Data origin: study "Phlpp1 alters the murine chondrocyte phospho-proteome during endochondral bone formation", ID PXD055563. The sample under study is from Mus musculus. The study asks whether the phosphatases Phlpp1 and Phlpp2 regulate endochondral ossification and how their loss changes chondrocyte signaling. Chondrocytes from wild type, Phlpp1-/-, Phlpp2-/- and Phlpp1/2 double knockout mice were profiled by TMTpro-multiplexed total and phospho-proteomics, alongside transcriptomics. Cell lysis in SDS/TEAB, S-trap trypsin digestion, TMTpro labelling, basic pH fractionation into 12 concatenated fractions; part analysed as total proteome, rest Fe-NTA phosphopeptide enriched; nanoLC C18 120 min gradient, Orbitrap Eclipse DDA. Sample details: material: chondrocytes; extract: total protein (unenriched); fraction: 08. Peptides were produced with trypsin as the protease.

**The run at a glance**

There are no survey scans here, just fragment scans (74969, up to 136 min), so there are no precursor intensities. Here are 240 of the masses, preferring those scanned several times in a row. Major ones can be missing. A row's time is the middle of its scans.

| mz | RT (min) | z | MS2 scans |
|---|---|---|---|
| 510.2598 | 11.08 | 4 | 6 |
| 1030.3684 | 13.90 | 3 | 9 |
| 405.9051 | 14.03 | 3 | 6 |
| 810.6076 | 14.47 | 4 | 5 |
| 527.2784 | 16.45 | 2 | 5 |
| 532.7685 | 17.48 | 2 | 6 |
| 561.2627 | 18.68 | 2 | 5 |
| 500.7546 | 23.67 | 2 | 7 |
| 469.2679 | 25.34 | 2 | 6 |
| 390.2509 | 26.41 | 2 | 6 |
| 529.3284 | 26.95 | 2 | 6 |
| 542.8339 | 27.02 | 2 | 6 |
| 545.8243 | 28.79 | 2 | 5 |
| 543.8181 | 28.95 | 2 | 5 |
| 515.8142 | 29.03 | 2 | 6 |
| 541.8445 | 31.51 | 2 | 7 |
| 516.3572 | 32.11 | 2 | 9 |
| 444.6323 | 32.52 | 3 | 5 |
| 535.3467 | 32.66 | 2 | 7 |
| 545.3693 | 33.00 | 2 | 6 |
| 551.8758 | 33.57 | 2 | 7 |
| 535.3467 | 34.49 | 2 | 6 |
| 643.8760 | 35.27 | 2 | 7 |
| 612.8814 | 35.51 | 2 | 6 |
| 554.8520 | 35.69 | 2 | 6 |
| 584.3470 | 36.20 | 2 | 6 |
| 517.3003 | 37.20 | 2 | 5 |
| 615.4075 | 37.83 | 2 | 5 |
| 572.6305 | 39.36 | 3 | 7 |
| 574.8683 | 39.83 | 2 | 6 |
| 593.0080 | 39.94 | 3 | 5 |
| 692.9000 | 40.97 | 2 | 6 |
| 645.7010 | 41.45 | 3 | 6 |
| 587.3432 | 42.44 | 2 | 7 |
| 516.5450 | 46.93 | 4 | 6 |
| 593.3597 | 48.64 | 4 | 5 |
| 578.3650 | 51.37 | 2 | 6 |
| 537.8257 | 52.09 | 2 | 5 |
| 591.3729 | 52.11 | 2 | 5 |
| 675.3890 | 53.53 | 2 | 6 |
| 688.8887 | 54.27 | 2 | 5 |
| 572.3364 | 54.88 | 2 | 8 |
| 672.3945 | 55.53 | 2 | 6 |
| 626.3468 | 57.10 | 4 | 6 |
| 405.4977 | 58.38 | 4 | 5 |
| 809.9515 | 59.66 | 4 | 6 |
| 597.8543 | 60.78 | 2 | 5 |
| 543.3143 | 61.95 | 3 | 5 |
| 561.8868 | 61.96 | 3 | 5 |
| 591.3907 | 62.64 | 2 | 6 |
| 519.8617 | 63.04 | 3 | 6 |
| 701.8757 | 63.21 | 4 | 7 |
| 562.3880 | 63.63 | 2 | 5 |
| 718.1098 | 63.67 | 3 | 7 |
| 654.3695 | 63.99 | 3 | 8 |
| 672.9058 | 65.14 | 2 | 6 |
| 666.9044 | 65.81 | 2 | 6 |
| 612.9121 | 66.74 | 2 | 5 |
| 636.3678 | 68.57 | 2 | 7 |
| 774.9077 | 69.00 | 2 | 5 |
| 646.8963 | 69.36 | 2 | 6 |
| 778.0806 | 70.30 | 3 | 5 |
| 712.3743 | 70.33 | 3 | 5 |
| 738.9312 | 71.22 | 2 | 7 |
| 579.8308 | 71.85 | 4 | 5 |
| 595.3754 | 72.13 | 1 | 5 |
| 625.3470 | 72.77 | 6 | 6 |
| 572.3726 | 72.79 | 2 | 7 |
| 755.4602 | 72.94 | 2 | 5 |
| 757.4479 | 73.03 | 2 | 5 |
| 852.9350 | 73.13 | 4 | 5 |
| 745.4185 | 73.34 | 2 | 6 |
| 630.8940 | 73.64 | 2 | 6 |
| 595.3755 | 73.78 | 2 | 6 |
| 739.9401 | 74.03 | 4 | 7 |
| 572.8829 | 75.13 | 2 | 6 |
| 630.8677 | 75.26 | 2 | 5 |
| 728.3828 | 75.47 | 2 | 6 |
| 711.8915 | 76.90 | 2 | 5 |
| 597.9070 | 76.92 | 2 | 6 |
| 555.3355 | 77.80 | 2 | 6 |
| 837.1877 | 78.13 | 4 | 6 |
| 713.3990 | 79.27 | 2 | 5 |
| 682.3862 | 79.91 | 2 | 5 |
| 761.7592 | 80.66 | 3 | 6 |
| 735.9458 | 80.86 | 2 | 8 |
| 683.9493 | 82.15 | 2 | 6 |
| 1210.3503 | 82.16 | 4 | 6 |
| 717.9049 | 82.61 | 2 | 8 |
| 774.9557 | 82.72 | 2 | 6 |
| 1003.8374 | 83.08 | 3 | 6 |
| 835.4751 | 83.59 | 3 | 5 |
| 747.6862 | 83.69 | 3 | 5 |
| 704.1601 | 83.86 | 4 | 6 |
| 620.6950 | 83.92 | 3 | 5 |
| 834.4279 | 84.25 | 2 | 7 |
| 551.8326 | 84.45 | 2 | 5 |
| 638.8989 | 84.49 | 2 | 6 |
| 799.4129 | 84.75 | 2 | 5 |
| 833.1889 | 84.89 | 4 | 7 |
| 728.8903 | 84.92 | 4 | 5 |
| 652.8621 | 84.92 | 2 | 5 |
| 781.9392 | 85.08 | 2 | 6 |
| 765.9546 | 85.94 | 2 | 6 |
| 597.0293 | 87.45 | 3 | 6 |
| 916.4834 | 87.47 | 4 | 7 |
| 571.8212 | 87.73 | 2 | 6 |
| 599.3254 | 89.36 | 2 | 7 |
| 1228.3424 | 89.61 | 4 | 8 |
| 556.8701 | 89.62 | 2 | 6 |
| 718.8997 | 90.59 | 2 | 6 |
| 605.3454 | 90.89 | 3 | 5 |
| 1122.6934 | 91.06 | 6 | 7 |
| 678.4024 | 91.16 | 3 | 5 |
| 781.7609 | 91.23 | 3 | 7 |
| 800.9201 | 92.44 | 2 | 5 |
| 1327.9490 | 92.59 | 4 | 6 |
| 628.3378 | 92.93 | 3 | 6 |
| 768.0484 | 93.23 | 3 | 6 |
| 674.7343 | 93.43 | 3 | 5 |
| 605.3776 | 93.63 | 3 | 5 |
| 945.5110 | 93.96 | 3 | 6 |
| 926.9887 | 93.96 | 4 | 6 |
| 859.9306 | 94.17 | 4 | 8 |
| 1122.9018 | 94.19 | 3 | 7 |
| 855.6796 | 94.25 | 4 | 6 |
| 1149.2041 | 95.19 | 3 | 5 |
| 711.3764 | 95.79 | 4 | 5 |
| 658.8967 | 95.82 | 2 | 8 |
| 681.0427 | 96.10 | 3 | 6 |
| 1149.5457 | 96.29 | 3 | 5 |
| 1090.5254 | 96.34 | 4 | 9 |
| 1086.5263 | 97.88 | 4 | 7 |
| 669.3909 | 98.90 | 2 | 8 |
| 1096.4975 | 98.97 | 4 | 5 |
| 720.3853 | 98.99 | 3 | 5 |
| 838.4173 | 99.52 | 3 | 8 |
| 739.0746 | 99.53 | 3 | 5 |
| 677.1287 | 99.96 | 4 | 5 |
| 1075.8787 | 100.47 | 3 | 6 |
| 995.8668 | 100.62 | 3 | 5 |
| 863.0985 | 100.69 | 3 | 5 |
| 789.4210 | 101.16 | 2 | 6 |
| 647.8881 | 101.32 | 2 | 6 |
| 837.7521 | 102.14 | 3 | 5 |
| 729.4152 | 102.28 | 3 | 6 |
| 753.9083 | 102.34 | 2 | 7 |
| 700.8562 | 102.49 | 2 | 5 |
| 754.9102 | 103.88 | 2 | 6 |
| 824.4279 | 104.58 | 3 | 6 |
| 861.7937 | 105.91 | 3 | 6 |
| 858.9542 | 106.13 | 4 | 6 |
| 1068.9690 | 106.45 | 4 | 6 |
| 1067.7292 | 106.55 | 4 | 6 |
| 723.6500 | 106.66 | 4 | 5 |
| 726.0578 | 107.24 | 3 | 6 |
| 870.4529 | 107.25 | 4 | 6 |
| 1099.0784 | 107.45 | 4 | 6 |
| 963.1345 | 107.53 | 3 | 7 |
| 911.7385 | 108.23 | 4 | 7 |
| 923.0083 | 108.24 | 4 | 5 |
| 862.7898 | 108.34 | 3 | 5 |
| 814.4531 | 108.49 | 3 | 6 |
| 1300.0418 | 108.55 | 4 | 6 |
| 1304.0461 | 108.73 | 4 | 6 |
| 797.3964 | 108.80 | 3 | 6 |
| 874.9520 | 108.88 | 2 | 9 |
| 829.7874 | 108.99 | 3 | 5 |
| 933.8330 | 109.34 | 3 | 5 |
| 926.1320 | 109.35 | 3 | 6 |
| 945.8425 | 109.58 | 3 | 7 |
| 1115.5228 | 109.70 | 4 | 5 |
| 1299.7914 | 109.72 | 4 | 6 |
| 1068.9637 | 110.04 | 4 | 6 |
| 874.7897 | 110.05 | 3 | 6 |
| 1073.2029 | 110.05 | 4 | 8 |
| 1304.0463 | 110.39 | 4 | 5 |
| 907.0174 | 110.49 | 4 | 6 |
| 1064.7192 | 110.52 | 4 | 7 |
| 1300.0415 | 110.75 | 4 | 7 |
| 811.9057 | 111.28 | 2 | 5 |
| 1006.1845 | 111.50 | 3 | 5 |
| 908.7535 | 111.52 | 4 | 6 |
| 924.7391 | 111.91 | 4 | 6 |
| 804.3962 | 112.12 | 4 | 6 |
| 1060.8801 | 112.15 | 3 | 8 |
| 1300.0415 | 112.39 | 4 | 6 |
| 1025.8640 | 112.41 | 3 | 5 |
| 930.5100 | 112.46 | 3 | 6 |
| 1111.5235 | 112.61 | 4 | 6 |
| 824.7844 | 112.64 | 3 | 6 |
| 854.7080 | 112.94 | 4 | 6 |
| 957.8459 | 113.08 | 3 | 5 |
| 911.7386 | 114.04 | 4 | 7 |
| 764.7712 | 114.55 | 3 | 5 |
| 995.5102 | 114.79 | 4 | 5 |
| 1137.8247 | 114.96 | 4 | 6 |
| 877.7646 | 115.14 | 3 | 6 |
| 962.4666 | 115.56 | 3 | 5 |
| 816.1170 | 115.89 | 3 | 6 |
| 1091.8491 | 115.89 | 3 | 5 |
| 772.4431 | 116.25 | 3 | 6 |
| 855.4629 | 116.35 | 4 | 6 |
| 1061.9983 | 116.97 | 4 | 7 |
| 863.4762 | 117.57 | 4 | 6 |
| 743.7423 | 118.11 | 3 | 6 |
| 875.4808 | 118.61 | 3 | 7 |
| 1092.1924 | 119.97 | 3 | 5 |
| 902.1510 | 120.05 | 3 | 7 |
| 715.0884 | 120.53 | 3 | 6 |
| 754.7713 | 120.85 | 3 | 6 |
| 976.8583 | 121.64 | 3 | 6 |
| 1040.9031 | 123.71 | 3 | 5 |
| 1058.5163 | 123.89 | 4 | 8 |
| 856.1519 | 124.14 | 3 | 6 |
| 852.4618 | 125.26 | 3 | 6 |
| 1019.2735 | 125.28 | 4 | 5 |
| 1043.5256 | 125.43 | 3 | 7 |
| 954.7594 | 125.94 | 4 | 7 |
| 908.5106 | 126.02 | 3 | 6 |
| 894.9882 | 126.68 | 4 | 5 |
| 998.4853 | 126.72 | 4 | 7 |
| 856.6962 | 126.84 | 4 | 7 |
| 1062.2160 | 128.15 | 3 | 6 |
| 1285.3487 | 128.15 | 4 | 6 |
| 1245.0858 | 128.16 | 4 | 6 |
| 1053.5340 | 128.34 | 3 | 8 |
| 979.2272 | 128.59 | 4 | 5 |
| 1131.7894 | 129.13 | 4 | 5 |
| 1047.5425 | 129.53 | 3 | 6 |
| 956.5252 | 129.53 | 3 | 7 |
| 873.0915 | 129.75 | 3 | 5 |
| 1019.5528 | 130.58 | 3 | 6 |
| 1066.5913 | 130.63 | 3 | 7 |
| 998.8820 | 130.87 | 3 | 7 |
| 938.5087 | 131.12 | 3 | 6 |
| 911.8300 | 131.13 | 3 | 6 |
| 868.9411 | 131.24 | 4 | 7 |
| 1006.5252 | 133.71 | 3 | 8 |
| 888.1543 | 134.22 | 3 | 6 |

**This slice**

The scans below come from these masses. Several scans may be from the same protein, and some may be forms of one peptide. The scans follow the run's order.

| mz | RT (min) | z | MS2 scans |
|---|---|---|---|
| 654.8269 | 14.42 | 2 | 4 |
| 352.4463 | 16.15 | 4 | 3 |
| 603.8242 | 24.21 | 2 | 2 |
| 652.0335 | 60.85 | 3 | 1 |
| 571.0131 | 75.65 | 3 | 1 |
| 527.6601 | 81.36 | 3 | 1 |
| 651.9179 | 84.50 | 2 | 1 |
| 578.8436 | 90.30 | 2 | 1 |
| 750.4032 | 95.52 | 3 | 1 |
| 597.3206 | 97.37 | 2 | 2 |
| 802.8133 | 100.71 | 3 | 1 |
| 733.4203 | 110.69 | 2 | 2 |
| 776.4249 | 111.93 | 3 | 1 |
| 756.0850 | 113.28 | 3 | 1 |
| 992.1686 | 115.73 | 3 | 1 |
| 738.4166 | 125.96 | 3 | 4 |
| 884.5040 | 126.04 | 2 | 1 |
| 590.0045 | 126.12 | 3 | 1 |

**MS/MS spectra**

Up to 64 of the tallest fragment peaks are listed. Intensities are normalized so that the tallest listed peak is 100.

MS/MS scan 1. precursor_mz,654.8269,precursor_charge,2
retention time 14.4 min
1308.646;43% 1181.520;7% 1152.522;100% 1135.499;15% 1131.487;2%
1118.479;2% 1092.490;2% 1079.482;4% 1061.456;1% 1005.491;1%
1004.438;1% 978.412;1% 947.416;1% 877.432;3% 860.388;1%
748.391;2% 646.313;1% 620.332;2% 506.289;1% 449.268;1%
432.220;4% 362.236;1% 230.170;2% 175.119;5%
Best match: [TMTpro]-GSGNQEQER (confidence 0.90)
Interpreted peaks:
1308.646,prec
175.119,y_1
432.220,y_3
877.432,b_6
620.332,b_4
748.391,b_5
947.416,y_8
506.289,b_3
646.313,prec-NH3++
1005.491,b_7
860.388,y_7
449.268,b_2
362.236,b_1

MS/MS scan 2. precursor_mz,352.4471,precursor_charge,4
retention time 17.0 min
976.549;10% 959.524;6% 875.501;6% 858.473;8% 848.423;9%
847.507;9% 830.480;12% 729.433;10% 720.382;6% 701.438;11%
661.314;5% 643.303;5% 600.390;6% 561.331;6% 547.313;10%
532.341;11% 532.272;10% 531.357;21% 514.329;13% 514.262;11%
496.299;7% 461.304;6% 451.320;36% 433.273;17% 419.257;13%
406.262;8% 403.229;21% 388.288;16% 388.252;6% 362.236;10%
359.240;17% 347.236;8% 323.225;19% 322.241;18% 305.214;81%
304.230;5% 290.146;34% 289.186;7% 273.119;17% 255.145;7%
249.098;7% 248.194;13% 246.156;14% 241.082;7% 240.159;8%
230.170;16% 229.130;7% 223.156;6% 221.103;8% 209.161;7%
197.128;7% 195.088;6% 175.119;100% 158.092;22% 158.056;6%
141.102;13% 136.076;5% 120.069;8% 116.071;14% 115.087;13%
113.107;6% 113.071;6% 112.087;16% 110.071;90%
Best match: [TMTpro]-RREEEIDR (confidence 0.95)
Interpreted peaks:
175.119,y_1
305.214,intact tag
290.146,y_2
158.092,y_1-NH3
403.229,y_3
273.119,y_2-NH3
112.087,Imm-R-NH3
514.262,y_4-H2O
532.272,y_4
729.433,b_3-NH3
847.507,a_4
858.473,b_4-NH3
600.390,b_2-NH3
875.501,b_4
643.303,y_5-H2O
661.314,y_5

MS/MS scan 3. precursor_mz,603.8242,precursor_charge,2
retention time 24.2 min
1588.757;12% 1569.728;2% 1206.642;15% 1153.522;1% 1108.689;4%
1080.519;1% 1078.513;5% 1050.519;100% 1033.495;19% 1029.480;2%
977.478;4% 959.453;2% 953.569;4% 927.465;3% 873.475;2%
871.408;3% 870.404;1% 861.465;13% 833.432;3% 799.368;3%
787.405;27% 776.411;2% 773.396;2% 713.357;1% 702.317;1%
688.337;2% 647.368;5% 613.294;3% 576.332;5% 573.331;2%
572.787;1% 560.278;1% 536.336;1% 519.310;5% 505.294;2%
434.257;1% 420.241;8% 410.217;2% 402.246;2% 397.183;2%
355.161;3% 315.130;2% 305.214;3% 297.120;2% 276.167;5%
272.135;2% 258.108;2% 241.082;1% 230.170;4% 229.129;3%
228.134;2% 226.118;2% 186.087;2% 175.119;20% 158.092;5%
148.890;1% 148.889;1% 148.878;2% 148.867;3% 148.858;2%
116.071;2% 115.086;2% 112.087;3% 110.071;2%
Best match: [TMTpro]-DVQEGQAR (confidence 0.99)
Interpreted peaks:
787.405,y_7
175.119,y_1
1206.642,prec
420.241,b_1
519.310,b_2
158.092,y_1-NH3
647.368,b_3
229.129,y_2-NH3
833.432,b_5
112.087,Imm-R-NH3
305.214,intact tag
776.411,b_4
688.337,y_6
315.130,internal QEG
297.120,internal QEG-H2O
560.278,y_5

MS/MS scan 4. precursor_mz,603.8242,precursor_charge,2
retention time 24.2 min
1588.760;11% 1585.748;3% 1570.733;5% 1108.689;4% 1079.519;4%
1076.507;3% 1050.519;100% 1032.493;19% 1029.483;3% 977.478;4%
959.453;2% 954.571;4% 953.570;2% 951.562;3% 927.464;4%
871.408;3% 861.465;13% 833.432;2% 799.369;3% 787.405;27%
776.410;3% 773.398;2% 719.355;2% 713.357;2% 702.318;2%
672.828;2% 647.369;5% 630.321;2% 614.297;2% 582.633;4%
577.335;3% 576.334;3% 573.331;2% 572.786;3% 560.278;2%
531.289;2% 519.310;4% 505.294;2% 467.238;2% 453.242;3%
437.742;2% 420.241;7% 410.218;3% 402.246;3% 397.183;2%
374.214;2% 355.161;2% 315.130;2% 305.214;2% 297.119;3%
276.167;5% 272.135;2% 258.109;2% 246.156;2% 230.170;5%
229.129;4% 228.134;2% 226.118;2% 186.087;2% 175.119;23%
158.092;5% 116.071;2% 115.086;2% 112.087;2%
The same precursor as scan 3 and at about the same time. Recurring here: that scan's b_1, b_2, b_3, b_4, b_5, y_1, y_5 and y_7.
Best match: [TMTpro]-DVQEGQAR (confidence 0.99)
Interpreted peaks:
787.405,y_7
175.119,y_1
420.241,b_1
158.092,y_1-NH3
647.369,b_3
519.310,b_2
229.129,y_2-NH3
776.410,b_4
297.119,internal QEG-H2O
560.278,y_5
112.087,Imm-R-NH3
315.130,internal QEG
833.432,b_5
246.156,y_2
305.214,intact tag
374.214,y_3

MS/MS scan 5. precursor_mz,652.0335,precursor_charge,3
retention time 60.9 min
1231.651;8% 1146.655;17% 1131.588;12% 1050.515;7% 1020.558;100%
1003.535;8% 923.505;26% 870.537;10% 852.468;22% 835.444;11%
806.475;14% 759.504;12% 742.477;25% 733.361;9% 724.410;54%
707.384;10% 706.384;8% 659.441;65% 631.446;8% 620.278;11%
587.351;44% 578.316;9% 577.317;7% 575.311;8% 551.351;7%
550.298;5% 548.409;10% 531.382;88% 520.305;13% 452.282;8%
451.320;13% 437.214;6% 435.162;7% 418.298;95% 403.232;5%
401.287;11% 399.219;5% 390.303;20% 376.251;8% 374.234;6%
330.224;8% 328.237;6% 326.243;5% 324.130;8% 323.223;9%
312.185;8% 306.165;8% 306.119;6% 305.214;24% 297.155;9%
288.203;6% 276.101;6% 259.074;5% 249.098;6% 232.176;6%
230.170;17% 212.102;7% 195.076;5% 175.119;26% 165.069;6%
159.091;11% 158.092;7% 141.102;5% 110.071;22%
Best match: [TMTpro]-LLQM[Oxidation]QPAQHGEIIR (confidence 0.99)
Interpreted peaks:
1020.558,y_9
418.298,b_1
531.382,b_2
659.441,b_3
724.410,y_6
587.351,y_5
175.119,y_1
923.505,y_8
742.477,b_4-CH4SO
305.214,intact tag
852.468,y_7
110.071,Imm-H
390.303,a_1
806.475,b_4
1131.588,y_10-NH3
401.287,y_3
620.278,internal PAQHGE
835.444,y_7-NH3
707.384,y_6-NH3
870.537,b_5-CH4SO
297.155,internal QPA
1003.535,y_9-NH3
631.446,a_3
324.130,internal HGE
1231.651,y_11-CH4SO
158.092,y_1-NH3
437.214,internal HGEI
288.203,y_2
276.101,internal QM[Oxidation]
306.119,internal HGE-H2O

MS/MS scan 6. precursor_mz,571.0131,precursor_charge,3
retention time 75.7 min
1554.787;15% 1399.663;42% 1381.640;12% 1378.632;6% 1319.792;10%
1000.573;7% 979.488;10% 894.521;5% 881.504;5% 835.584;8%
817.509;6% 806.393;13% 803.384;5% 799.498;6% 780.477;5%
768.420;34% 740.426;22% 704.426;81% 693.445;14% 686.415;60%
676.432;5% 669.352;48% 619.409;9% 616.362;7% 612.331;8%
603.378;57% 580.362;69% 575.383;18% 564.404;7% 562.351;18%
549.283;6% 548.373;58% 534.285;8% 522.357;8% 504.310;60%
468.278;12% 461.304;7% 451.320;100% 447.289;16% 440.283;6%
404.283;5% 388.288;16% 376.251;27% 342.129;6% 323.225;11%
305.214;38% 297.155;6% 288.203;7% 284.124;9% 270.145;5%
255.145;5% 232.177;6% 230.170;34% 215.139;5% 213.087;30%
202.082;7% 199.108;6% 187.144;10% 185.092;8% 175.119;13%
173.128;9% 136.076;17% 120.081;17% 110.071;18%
Best match: [TMTpro]-AAGVTINSIEK[TMTpro] (confidence 0.99)
Interpreted peaks:
451.320,y_1
704.426,b_5
580.362,y_2
686.415,b_5-H2O
504.310,b_3
603.378,b_4
305.214,intact tag
376.251,b_1
575.383,a_4
562.351,y_2-H2O
447.289,b_2
693.445,y_3
187.144,internal TI-CO
1000.573,b_8-H2O
202.082,internal NS
817.509,b_6
799.498,b_6-H2O
894.521,y_5
676.432,a_5
215.139,internal TI
780.477,y_4

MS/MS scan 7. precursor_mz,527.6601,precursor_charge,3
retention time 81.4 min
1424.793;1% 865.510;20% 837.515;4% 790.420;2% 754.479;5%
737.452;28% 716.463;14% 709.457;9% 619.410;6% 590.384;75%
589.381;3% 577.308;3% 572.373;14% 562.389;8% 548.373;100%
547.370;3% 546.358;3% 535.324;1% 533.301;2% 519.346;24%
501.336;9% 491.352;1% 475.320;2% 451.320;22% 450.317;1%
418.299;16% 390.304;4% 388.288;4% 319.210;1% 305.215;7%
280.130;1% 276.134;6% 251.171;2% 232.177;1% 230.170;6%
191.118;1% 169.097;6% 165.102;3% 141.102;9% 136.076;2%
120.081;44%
Best match: [TMTpro]-LTAFQPAPK[TMTpro] (confidence 0.99)
Interpreted peaks:
548.373,y_2
590.384,b_3
120.081,Imm-F
737.452,b_4
519.346,b_2
451.320,y_1
865.510,b_5
418.299,b_1
716.463,y_4
572.373,b_3-H2O
501.336,b_2-H2O
141.102,internal PA-CO
709.457,a_4
562.389,a_3
305.215,intact tag
619.410,y_3
276.134,internal FQ
169.097,internal PA
390.304,a_1
837.515,a_5
491.352,a_2

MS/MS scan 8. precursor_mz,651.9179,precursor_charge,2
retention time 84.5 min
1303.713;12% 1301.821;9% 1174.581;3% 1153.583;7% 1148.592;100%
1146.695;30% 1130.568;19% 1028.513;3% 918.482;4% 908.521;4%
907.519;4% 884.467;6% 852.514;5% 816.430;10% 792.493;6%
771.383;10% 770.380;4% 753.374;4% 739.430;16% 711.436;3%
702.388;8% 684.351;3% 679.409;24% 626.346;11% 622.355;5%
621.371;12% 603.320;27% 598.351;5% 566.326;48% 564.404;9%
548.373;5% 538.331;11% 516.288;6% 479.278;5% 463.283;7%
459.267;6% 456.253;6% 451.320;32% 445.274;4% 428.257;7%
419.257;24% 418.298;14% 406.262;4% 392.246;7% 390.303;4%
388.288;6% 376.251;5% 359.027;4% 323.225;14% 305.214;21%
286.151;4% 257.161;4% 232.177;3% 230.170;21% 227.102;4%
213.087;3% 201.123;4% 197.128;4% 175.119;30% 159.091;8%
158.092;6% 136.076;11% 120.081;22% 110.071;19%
Best match: no reliable match

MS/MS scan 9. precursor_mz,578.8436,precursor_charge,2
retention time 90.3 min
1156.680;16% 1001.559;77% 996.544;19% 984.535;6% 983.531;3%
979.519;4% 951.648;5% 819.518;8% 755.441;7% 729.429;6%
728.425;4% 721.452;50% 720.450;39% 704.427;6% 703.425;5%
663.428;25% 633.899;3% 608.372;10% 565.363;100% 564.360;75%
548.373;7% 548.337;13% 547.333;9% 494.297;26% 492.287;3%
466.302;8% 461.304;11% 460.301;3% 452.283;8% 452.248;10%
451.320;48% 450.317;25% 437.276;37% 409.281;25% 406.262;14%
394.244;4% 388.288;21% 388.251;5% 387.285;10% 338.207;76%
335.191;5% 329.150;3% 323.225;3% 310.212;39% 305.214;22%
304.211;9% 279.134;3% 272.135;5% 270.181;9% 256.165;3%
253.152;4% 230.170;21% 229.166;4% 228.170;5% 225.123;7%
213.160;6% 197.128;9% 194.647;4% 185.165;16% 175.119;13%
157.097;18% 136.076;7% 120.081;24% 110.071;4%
Best match: [TMTpro]-GVFFLNR (confidence 0.90)
Interpreted peaks:
120.081,Imm-F
305.214,intact tag
1156.680,prec
175.119,y_1
461.304,b_2
608.372,b_3
755.441,b_4
272.135,y_2-NH3

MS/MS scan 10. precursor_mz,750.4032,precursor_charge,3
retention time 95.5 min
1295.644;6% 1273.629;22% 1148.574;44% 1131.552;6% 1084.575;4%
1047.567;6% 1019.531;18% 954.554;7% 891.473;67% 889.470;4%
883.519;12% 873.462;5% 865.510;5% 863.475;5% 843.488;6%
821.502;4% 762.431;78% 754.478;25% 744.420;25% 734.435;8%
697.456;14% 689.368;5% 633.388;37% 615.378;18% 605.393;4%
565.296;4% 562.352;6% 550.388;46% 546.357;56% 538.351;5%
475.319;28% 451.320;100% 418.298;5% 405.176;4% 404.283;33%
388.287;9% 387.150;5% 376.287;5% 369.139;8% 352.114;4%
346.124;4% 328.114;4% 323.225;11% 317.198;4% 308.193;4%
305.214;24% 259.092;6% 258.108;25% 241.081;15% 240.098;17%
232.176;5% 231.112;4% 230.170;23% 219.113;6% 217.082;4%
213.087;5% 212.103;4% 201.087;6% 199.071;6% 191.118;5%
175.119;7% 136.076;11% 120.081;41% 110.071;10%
Best match: [TMTpro]-VAASEEQEFAEGFVK[TMTpro] (confidence 0.99)
Interpreted peaks:
451.320,y_1
762.431,b_5
891.473,b_6
546.357,b_3
550.388,y_2
1148.574,b_8
120.081,Imm-F
633.388,b_4
404.283,b_1
475.319,b_2
744.420,b_5-H2O
754.478,y_4
258.108,internal EQ
305.214,intact tag
615.378,b_4-H2O
1019.531,b_7
240.098,internal EQ-H2O
241.081,internal EE-H2O
697.456,y_3
883.519,y_5
734.435,a_5
369.139,internal EEQ-H2O
954.554,y_6
219.113,internal FA
199.071,internal SE-H2O
201.087,internal AE
1295.644,b_9
259.092,internal EE
1131.552,b_8-NH3
191.118,internal FA-CO
863.475,a_6
387.150,internal EEQ
873.462,b_6-H2O
376.287,a_1
865.510,y_5-H2O
217.082,internal SE
346.124,internal SEE
405.176,internal QEF
605.393,a_4
328.114,internal SEE-H2O

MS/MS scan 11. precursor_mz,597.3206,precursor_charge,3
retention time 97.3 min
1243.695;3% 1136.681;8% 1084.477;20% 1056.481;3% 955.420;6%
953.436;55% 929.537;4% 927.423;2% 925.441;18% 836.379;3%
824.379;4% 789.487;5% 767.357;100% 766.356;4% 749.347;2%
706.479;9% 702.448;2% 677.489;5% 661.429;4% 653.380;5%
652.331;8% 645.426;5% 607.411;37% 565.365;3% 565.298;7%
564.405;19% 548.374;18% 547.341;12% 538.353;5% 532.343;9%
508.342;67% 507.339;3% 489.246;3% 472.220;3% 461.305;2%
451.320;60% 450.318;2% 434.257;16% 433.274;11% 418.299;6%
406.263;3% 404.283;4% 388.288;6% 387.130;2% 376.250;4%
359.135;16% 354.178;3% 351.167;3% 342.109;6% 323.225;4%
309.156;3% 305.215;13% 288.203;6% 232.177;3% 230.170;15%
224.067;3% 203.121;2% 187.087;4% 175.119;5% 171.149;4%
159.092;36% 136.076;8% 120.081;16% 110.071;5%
Best match: [TMTpro]-EMSDWMVVGK[TMTpro] (confidence 0.99)
Interpreted peaks:
767.357,b_4
508.342,y_2
451.320,y_1
953.436,b_5
607.411,y_3
159.092,Imm-W
1084.477,b_6
925.441,a_5
434.257,b_1
305.215,intact tag
706.479,y_4
652.331,b_3
565.298,b_2
1056.481,a_6
406.263,a_1
749.347,b_4-H2O

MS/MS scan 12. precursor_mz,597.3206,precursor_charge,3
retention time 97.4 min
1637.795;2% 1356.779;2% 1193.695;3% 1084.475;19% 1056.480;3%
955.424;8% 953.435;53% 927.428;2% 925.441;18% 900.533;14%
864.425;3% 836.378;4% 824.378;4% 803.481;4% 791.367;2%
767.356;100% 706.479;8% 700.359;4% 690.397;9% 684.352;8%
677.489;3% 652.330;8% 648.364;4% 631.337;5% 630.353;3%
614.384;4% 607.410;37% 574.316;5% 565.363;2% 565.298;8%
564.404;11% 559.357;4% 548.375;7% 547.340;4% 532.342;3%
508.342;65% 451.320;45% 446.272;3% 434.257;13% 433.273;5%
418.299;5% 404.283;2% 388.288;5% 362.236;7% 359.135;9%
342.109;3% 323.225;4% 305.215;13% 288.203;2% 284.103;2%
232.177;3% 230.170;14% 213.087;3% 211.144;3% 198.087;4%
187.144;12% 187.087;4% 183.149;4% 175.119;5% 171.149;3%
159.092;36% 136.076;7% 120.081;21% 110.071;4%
The same precursor as scan 11 and at about the same time. Recurring here: that scan's b_3, b_4, b_5, b_6, y_1, y_2, y_3 and y_4.
Best match: [TMTpro]-EMSDWMVVGK[TMTpro] (confidence 0.99)
Interpreted peaks:
767.356,b_4
508.342,y_2
953.435,b_5
451.320,y_1
607.410,y_3
159.092,Imm-W
1084.475,b_6
925.441,a_5
305.215,intact tag
434.257,b_1
565.298,b_2
652.330,b_3
706.479,y_4
1056.480,a_6

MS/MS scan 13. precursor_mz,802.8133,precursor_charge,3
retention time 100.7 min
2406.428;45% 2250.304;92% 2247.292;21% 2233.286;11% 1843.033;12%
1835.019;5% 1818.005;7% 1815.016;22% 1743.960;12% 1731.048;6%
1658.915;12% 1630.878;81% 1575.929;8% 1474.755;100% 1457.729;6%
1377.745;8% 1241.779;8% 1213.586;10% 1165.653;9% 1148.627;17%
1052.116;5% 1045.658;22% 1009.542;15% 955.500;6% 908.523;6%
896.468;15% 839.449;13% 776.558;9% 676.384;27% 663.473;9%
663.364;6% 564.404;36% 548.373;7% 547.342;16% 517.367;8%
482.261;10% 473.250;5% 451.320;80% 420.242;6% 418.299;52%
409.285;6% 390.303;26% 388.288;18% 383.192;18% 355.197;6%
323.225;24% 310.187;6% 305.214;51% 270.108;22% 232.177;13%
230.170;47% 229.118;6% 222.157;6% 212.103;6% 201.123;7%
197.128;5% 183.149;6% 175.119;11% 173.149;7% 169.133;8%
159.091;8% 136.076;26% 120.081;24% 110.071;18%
Best match: [TMTpro]-IEEYGLRPVPGDLVLK[TMTpro] (confidence 0.99)
Interpreted peaks:
1630.878,b_12
451.320,y_1
418.299,b_1
305.214,intact tag
2406.428,prec
564.404,y_2
676.384,b_3
136.076,Imm-Y
390.303,a_1
1045.658,y_7
270.108,internal PGD
383.192,internal PGDL
1148.627,b_7-NH3
547.342,b_2
896.468,b_5
839.449,b_4
1843.033,b_14
1743.960,b_13
482.261,internal PGDLV
1165.653,b_7
663.473,y_3
776.558,y_4
169.133,internal PV-CO
1241.779,y_9
201.123,internal DL-CO
1731.048,y_13
229.118,internal DL
197.128,internal PV

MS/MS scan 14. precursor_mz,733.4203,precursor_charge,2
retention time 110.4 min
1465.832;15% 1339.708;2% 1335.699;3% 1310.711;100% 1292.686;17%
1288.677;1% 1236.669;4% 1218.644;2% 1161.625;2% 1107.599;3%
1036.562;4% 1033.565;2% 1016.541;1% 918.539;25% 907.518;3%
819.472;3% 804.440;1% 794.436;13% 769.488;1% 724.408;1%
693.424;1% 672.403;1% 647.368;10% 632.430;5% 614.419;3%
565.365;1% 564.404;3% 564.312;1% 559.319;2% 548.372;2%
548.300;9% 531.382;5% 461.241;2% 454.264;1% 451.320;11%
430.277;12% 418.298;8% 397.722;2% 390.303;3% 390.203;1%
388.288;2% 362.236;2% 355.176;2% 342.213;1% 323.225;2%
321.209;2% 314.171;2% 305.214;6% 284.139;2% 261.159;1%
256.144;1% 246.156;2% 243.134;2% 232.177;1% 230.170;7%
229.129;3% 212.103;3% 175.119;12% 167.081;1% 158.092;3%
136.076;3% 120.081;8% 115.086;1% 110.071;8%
Best match: [TMTpro]-GADVFLEALAR (confidence 0.99)
Interpreted peaks:
918.539,y_8
1465.832,prec
794.436,b_5
175.119,y_1
430.277,y_4
647.368,b_4
548.300,b_3
120.081,Imm-F
305.214,intact tag
1036.562,b_7
819.472,y_7
229.129,y_2-NH3
1107.599,b_8
158.092,y_1-NH3
907.518,b_6
1033.565,y_9
314.171,internal LEA
559.319,y_5
461.241,internal FLEA
362.236,b_1
246.156,y_2
390.203,internal FLE
672.403,y_6
724.408,prec-H2O++
342.213,y_3-NH3
1016.541,y_9-NH3

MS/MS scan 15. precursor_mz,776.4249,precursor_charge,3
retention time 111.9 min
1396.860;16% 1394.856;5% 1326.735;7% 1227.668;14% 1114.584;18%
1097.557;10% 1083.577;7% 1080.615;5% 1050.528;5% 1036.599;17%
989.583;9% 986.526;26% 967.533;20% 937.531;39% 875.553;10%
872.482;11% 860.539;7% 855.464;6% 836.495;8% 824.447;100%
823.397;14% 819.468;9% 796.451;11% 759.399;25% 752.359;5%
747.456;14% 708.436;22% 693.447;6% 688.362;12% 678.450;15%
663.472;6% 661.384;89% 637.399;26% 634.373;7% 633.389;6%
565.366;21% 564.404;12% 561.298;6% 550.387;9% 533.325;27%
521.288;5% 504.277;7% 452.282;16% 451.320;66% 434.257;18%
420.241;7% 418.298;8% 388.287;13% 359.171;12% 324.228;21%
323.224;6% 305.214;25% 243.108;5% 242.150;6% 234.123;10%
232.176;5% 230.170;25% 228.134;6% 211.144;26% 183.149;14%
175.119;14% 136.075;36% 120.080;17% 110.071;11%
Best match: [TMTpro]-EVQYIVLQNIATM[Oxidation]SIER (confidence 0.99)
Interpreted peaks:
824.447,b_4
661.384,b_3
937.531,b_5
136.075,Imm-Y
533.325,b_2
986.526,y_9-CH4SO
759.399,y_7-CH4SO
305.214,intact tag
1114.584,y_10-CH4SO
434.257,b_1
1036.599,b_6
175.119,y_1
823.397,y_7
1227.668,y_11-CH4SO
688.362,y_6-CH4SO
872.482,y_8-CH4SO
796.451,a_4
504.277,y_4
1326.735,y_12-CH4SO
633.389,a_3
752.359,y_6
1050.528,y_9

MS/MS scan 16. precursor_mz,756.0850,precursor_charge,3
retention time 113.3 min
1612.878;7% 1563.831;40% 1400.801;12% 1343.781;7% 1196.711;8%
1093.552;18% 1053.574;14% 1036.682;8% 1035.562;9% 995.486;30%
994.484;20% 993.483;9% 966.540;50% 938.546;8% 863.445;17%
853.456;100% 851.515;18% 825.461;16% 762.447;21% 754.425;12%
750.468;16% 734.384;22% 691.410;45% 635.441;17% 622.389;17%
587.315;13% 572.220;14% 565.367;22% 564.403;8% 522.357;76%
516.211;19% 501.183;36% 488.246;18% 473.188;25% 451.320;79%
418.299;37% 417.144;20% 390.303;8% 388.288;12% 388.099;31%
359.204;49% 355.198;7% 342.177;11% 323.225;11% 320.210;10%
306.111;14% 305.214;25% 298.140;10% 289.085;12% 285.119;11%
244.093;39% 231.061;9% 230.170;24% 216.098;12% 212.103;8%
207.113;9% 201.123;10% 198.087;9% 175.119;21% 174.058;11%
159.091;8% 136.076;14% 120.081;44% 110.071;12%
Best match: [TMTpro]-LFGC[Carbamidomethyl]AISQSFTDIAK[TMTpro] (confidence 0.99)
Interpreted peaks:
853.456,b_5
451.320,y_1
522.357,y_2
966.540,b_6
120.081,Imm-F
418.299,b_1
305.214,intact tag
565.367,b_2
851.515,y_5
635.441,y_3
622.389,b_3
825.461,a_5
750.468,y_4
1053.574,b_7
1035.562,b_7-H2O
938.546,a_6
390.303,a_1

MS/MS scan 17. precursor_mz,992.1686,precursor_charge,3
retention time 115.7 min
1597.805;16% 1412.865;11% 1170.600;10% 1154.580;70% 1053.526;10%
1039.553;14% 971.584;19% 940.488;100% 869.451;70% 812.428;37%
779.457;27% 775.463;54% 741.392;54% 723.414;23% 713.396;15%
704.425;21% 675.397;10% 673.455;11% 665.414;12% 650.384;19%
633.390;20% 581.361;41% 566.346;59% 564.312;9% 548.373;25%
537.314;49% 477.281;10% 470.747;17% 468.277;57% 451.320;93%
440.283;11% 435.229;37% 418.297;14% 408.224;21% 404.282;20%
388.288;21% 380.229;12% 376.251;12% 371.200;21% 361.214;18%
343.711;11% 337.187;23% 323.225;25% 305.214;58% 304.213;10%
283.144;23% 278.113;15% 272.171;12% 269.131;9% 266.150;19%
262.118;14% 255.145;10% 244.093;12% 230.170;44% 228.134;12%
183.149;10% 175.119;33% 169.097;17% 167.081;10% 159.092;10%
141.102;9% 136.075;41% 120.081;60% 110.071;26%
Best match: [TMTpro]-YLC[Carbamidomethyl]AGAVDFYNNLENFNVDK[TMTpro] (confidence 0.99)
Interpreted peaks:
940.488,b_6
451.320,y_1
1154.580,b_8
869.451,b_5
120.081,Imm-F
566.346,y_2
305.214,intact tag
468.277,b_1
741.392,b_3
581.361,b_2
136.075,Imm-Y
812.428,b_4
779.457,y_4
713.396,a_3
278.113,internal YN
1039.553,b_7
262.118,internal NF
228.134,internal NL
665.414,y_3
244.093,internal EN
440.283,a_1
1053.526,y_15++

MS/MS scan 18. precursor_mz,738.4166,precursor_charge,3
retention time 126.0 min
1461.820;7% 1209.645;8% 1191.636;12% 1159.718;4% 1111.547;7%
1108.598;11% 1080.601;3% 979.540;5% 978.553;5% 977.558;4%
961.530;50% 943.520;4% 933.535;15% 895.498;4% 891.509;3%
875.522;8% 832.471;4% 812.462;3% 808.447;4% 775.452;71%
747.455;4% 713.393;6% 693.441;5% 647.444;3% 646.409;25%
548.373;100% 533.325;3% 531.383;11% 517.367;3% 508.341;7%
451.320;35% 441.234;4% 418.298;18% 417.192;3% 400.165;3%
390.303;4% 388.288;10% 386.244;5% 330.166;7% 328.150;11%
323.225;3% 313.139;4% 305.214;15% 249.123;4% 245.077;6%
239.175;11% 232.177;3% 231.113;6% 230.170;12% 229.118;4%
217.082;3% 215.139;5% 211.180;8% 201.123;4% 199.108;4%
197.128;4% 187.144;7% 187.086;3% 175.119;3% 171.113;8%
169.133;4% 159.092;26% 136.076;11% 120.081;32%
Best match: [TMTpro]-LLDEWFTLDEVPK[TMTpro] (confidence 0.99)
Interpreted peaks:
548.373,y_2
775.452,b_4
961.530,b_5
451.320,y_1
120.081,Imm-F
159.092,Imm-W
646.409,b_3
418.298,b_1
305.214,intact tag
933.535,a_5
1191.636,b_7-H2O
1108.598,b_6
531.383,b_2
1209.645,b_7
330.166,internal TLD
187.144,internal TL-CO
245.077,internal DE
231.113,internal FT-H2O
215.139,internal TL
229.118,internal LD
390.303,a_1
747.455,a_4
249.123,internal FT
201.123,internal LD-CO
943.520,b_5-H2O
197.128,internal VP
169.133,internal VP-CO
891.509,y_5
1080.601,a_6
647.444,y_3
217.082,internal DE-CO

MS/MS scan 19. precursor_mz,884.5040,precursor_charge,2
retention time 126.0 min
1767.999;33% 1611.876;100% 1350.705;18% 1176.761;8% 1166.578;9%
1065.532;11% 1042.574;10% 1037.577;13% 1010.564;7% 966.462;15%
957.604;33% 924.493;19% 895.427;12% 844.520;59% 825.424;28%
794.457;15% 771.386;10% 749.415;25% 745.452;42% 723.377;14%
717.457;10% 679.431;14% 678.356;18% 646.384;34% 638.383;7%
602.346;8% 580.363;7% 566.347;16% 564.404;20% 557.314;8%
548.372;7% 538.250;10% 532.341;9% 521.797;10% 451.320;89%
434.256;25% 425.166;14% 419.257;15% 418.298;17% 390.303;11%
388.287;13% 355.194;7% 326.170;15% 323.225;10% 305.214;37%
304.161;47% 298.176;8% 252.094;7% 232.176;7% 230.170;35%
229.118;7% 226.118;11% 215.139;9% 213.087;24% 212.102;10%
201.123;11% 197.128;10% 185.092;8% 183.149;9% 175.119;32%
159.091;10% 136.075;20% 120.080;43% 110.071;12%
Best match: [TMTpro]-IGYLGAMLLLDER (confidence 0.85)
Interpreted peaks:
304.161,y_2
305.214,intact tag
1767.999,prec
175.119,y_1
136.075,Imm-Y
1350.705,y_12
418.298,b_1
390.303,a_1
638.383,b_3
1010.564,b_7
Probably co-isolated: [TMTpro]-GMGGAFVLVLYDEIK[TMTpro]K[TMTpro], 3+, precursor 884.86. Ions: y_1 451.320, b_5 678.356, b_6 825.424, b_7 924.493, b_8 1037.577

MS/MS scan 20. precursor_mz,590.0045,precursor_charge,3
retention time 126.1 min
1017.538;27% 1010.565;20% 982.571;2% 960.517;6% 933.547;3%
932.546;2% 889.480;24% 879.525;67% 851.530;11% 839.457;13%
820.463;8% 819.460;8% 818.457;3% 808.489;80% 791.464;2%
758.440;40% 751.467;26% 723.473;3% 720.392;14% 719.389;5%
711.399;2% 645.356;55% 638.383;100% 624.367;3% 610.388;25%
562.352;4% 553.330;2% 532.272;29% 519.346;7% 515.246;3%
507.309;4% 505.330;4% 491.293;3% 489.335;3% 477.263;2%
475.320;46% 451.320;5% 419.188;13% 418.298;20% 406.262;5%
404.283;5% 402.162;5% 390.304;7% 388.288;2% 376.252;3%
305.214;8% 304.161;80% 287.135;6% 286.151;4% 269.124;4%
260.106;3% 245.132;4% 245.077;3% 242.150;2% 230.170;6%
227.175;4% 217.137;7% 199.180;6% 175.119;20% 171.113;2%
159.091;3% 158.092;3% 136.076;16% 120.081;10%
The same neutral mass as scan 19, in a different charge state and at about the same time. The peaks in common include that scan's b_1, b_3, b_7, y_1 and y_2.
Best match: [TMTpro]-IGYLGAMLLLDER (confidence 0.99)
Interpreted peaks:
638.383,b_3
808.489,b_5
304.161,y_2
879.525,b_6
645.356,y_5
475.320,b_2
758.440,y_6
532.272,y_4
1017.538,y_9
751.467,b_4
610.388,a_3
889.480,y_7
175.119,y_1
418.298,b_1
1010.565,b_7
136.076,Imm-Y
419.188,y_3
851.530,a_6
305.214,intact tag
217.137,internal ML-CO
390.304,a_1
199.180,internal LL-CO
287.135,y_2-NH3
960.517,y_8
402.162,y_3-NH3
245.132,internal ML
227.175,internal LL
286.151,y_2-H2O
515.246,y_4-NH3
260.106,internal GAM
245.077,internal DE
158.092,y_1-NH3
723.473,a_4
171.113,internal LG
982.571,a_7
242.150,internal LGA

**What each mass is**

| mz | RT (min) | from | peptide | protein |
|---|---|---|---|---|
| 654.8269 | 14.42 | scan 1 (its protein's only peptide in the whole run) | [TMTpro]-GSGNQEQER | Aig1 (rests on one peptide) |
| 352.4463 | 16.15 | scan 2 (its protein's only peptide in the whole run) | [TMTpro]-RREEEIDR | Myo10 (rests on one peptide) |
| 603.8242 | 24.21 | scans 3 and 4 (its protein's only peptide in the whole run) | [TMTpro]-DVQEGQAR | Uncharacterized protein C8orf76 homolog (Q9D2X8) (rests on one peptide) |
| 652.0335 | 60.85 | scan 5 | [TMTpro]-LLQM[Oxidation]QPAQHGEIIR | Ap3b1 |
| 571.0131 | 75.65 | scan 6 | [TMTpro]-AAGVTINSIEK[TMTpro] | Pycr1 |
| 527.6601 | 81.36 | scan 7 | [TMTpro]-LTAFQPAPK[TMTpro] | Pycr1 |
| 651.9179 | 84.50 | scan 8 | unassigned | - |
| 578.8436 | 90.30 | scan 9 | [TMTpro]-GVFFLNR | Cmtr1 |
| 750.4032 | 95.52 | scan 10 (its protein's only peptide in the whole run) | [TMTpro]-VAASEEQEFAEGFVK[TMTpro] | Jund (rests on one peptide) |
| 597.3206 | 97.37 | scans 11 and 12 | [TMTpro]-EMSDWMVVGK[TMTpro] | Cmtr1 |
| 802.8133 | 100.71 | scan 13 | [TMTpro]-IEEYGLRPVPGDLVLK[TMTpro] | Pus7 |
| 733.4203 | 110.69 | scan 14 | [TMTpro]-GADVFLEALAR | Gys1 |
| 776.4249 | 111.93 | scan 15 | [TMTpro]-EVQYIVLQNIATM[Oxidation]SIER | Ap3b1 |
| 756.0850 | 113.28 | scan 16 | [TMTpro]-LFGC[Carbamidomethyl]AISQSFTDIAK[TMTpro] | Plpp3 |
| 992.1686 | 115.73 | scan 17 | [TMTpro]-YLC[Carbamidomethyl]AGAVDFYNNLENFNVDK[TMTpro] | Gys1 |
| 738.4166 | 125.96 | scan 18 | [TMTpro]-LLDEWFTLDEVPK[TMTpro] | Esyt2 |
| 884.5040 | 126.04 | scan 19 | [TMTpro]-IGYLGAMLLLDER | Ap1g1 |
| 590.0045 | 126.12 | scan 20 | [TMTpro]-IGYLGAMLLLDER | Ap1g1 |

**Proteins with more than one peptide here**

- Scans 5 and 15: 2 peptides of AP-3 complex subunit beta-1 (Ap3b1, Q9Z1T1). These scans cover residues 349-365 and 469-482 of its 1105 residues.
- Scans 6 and 7: 2 peptides of Pyrroline-5-carboxylate reductase 1, mitochondrial (Pycr1, Q922W5). These scans cover residues 96-106 and 108-116 of its 309 residues.
- Scans 9, 11 and 12: 2 peptides of Cap-specific mRNA (nucleoside-2'-O-)-methyltransferase 1 (Cmtr1, Q9DBC3). These scans cover residues 169-178 and 228-234 of its 837 residues.
- Scans 14 and 17: 2 peptides of Glycogen [starch] synthase, muscle (Gys1, Q9Z1E4). These scans cover residues 212-231 and 338-348 of its 738 residues.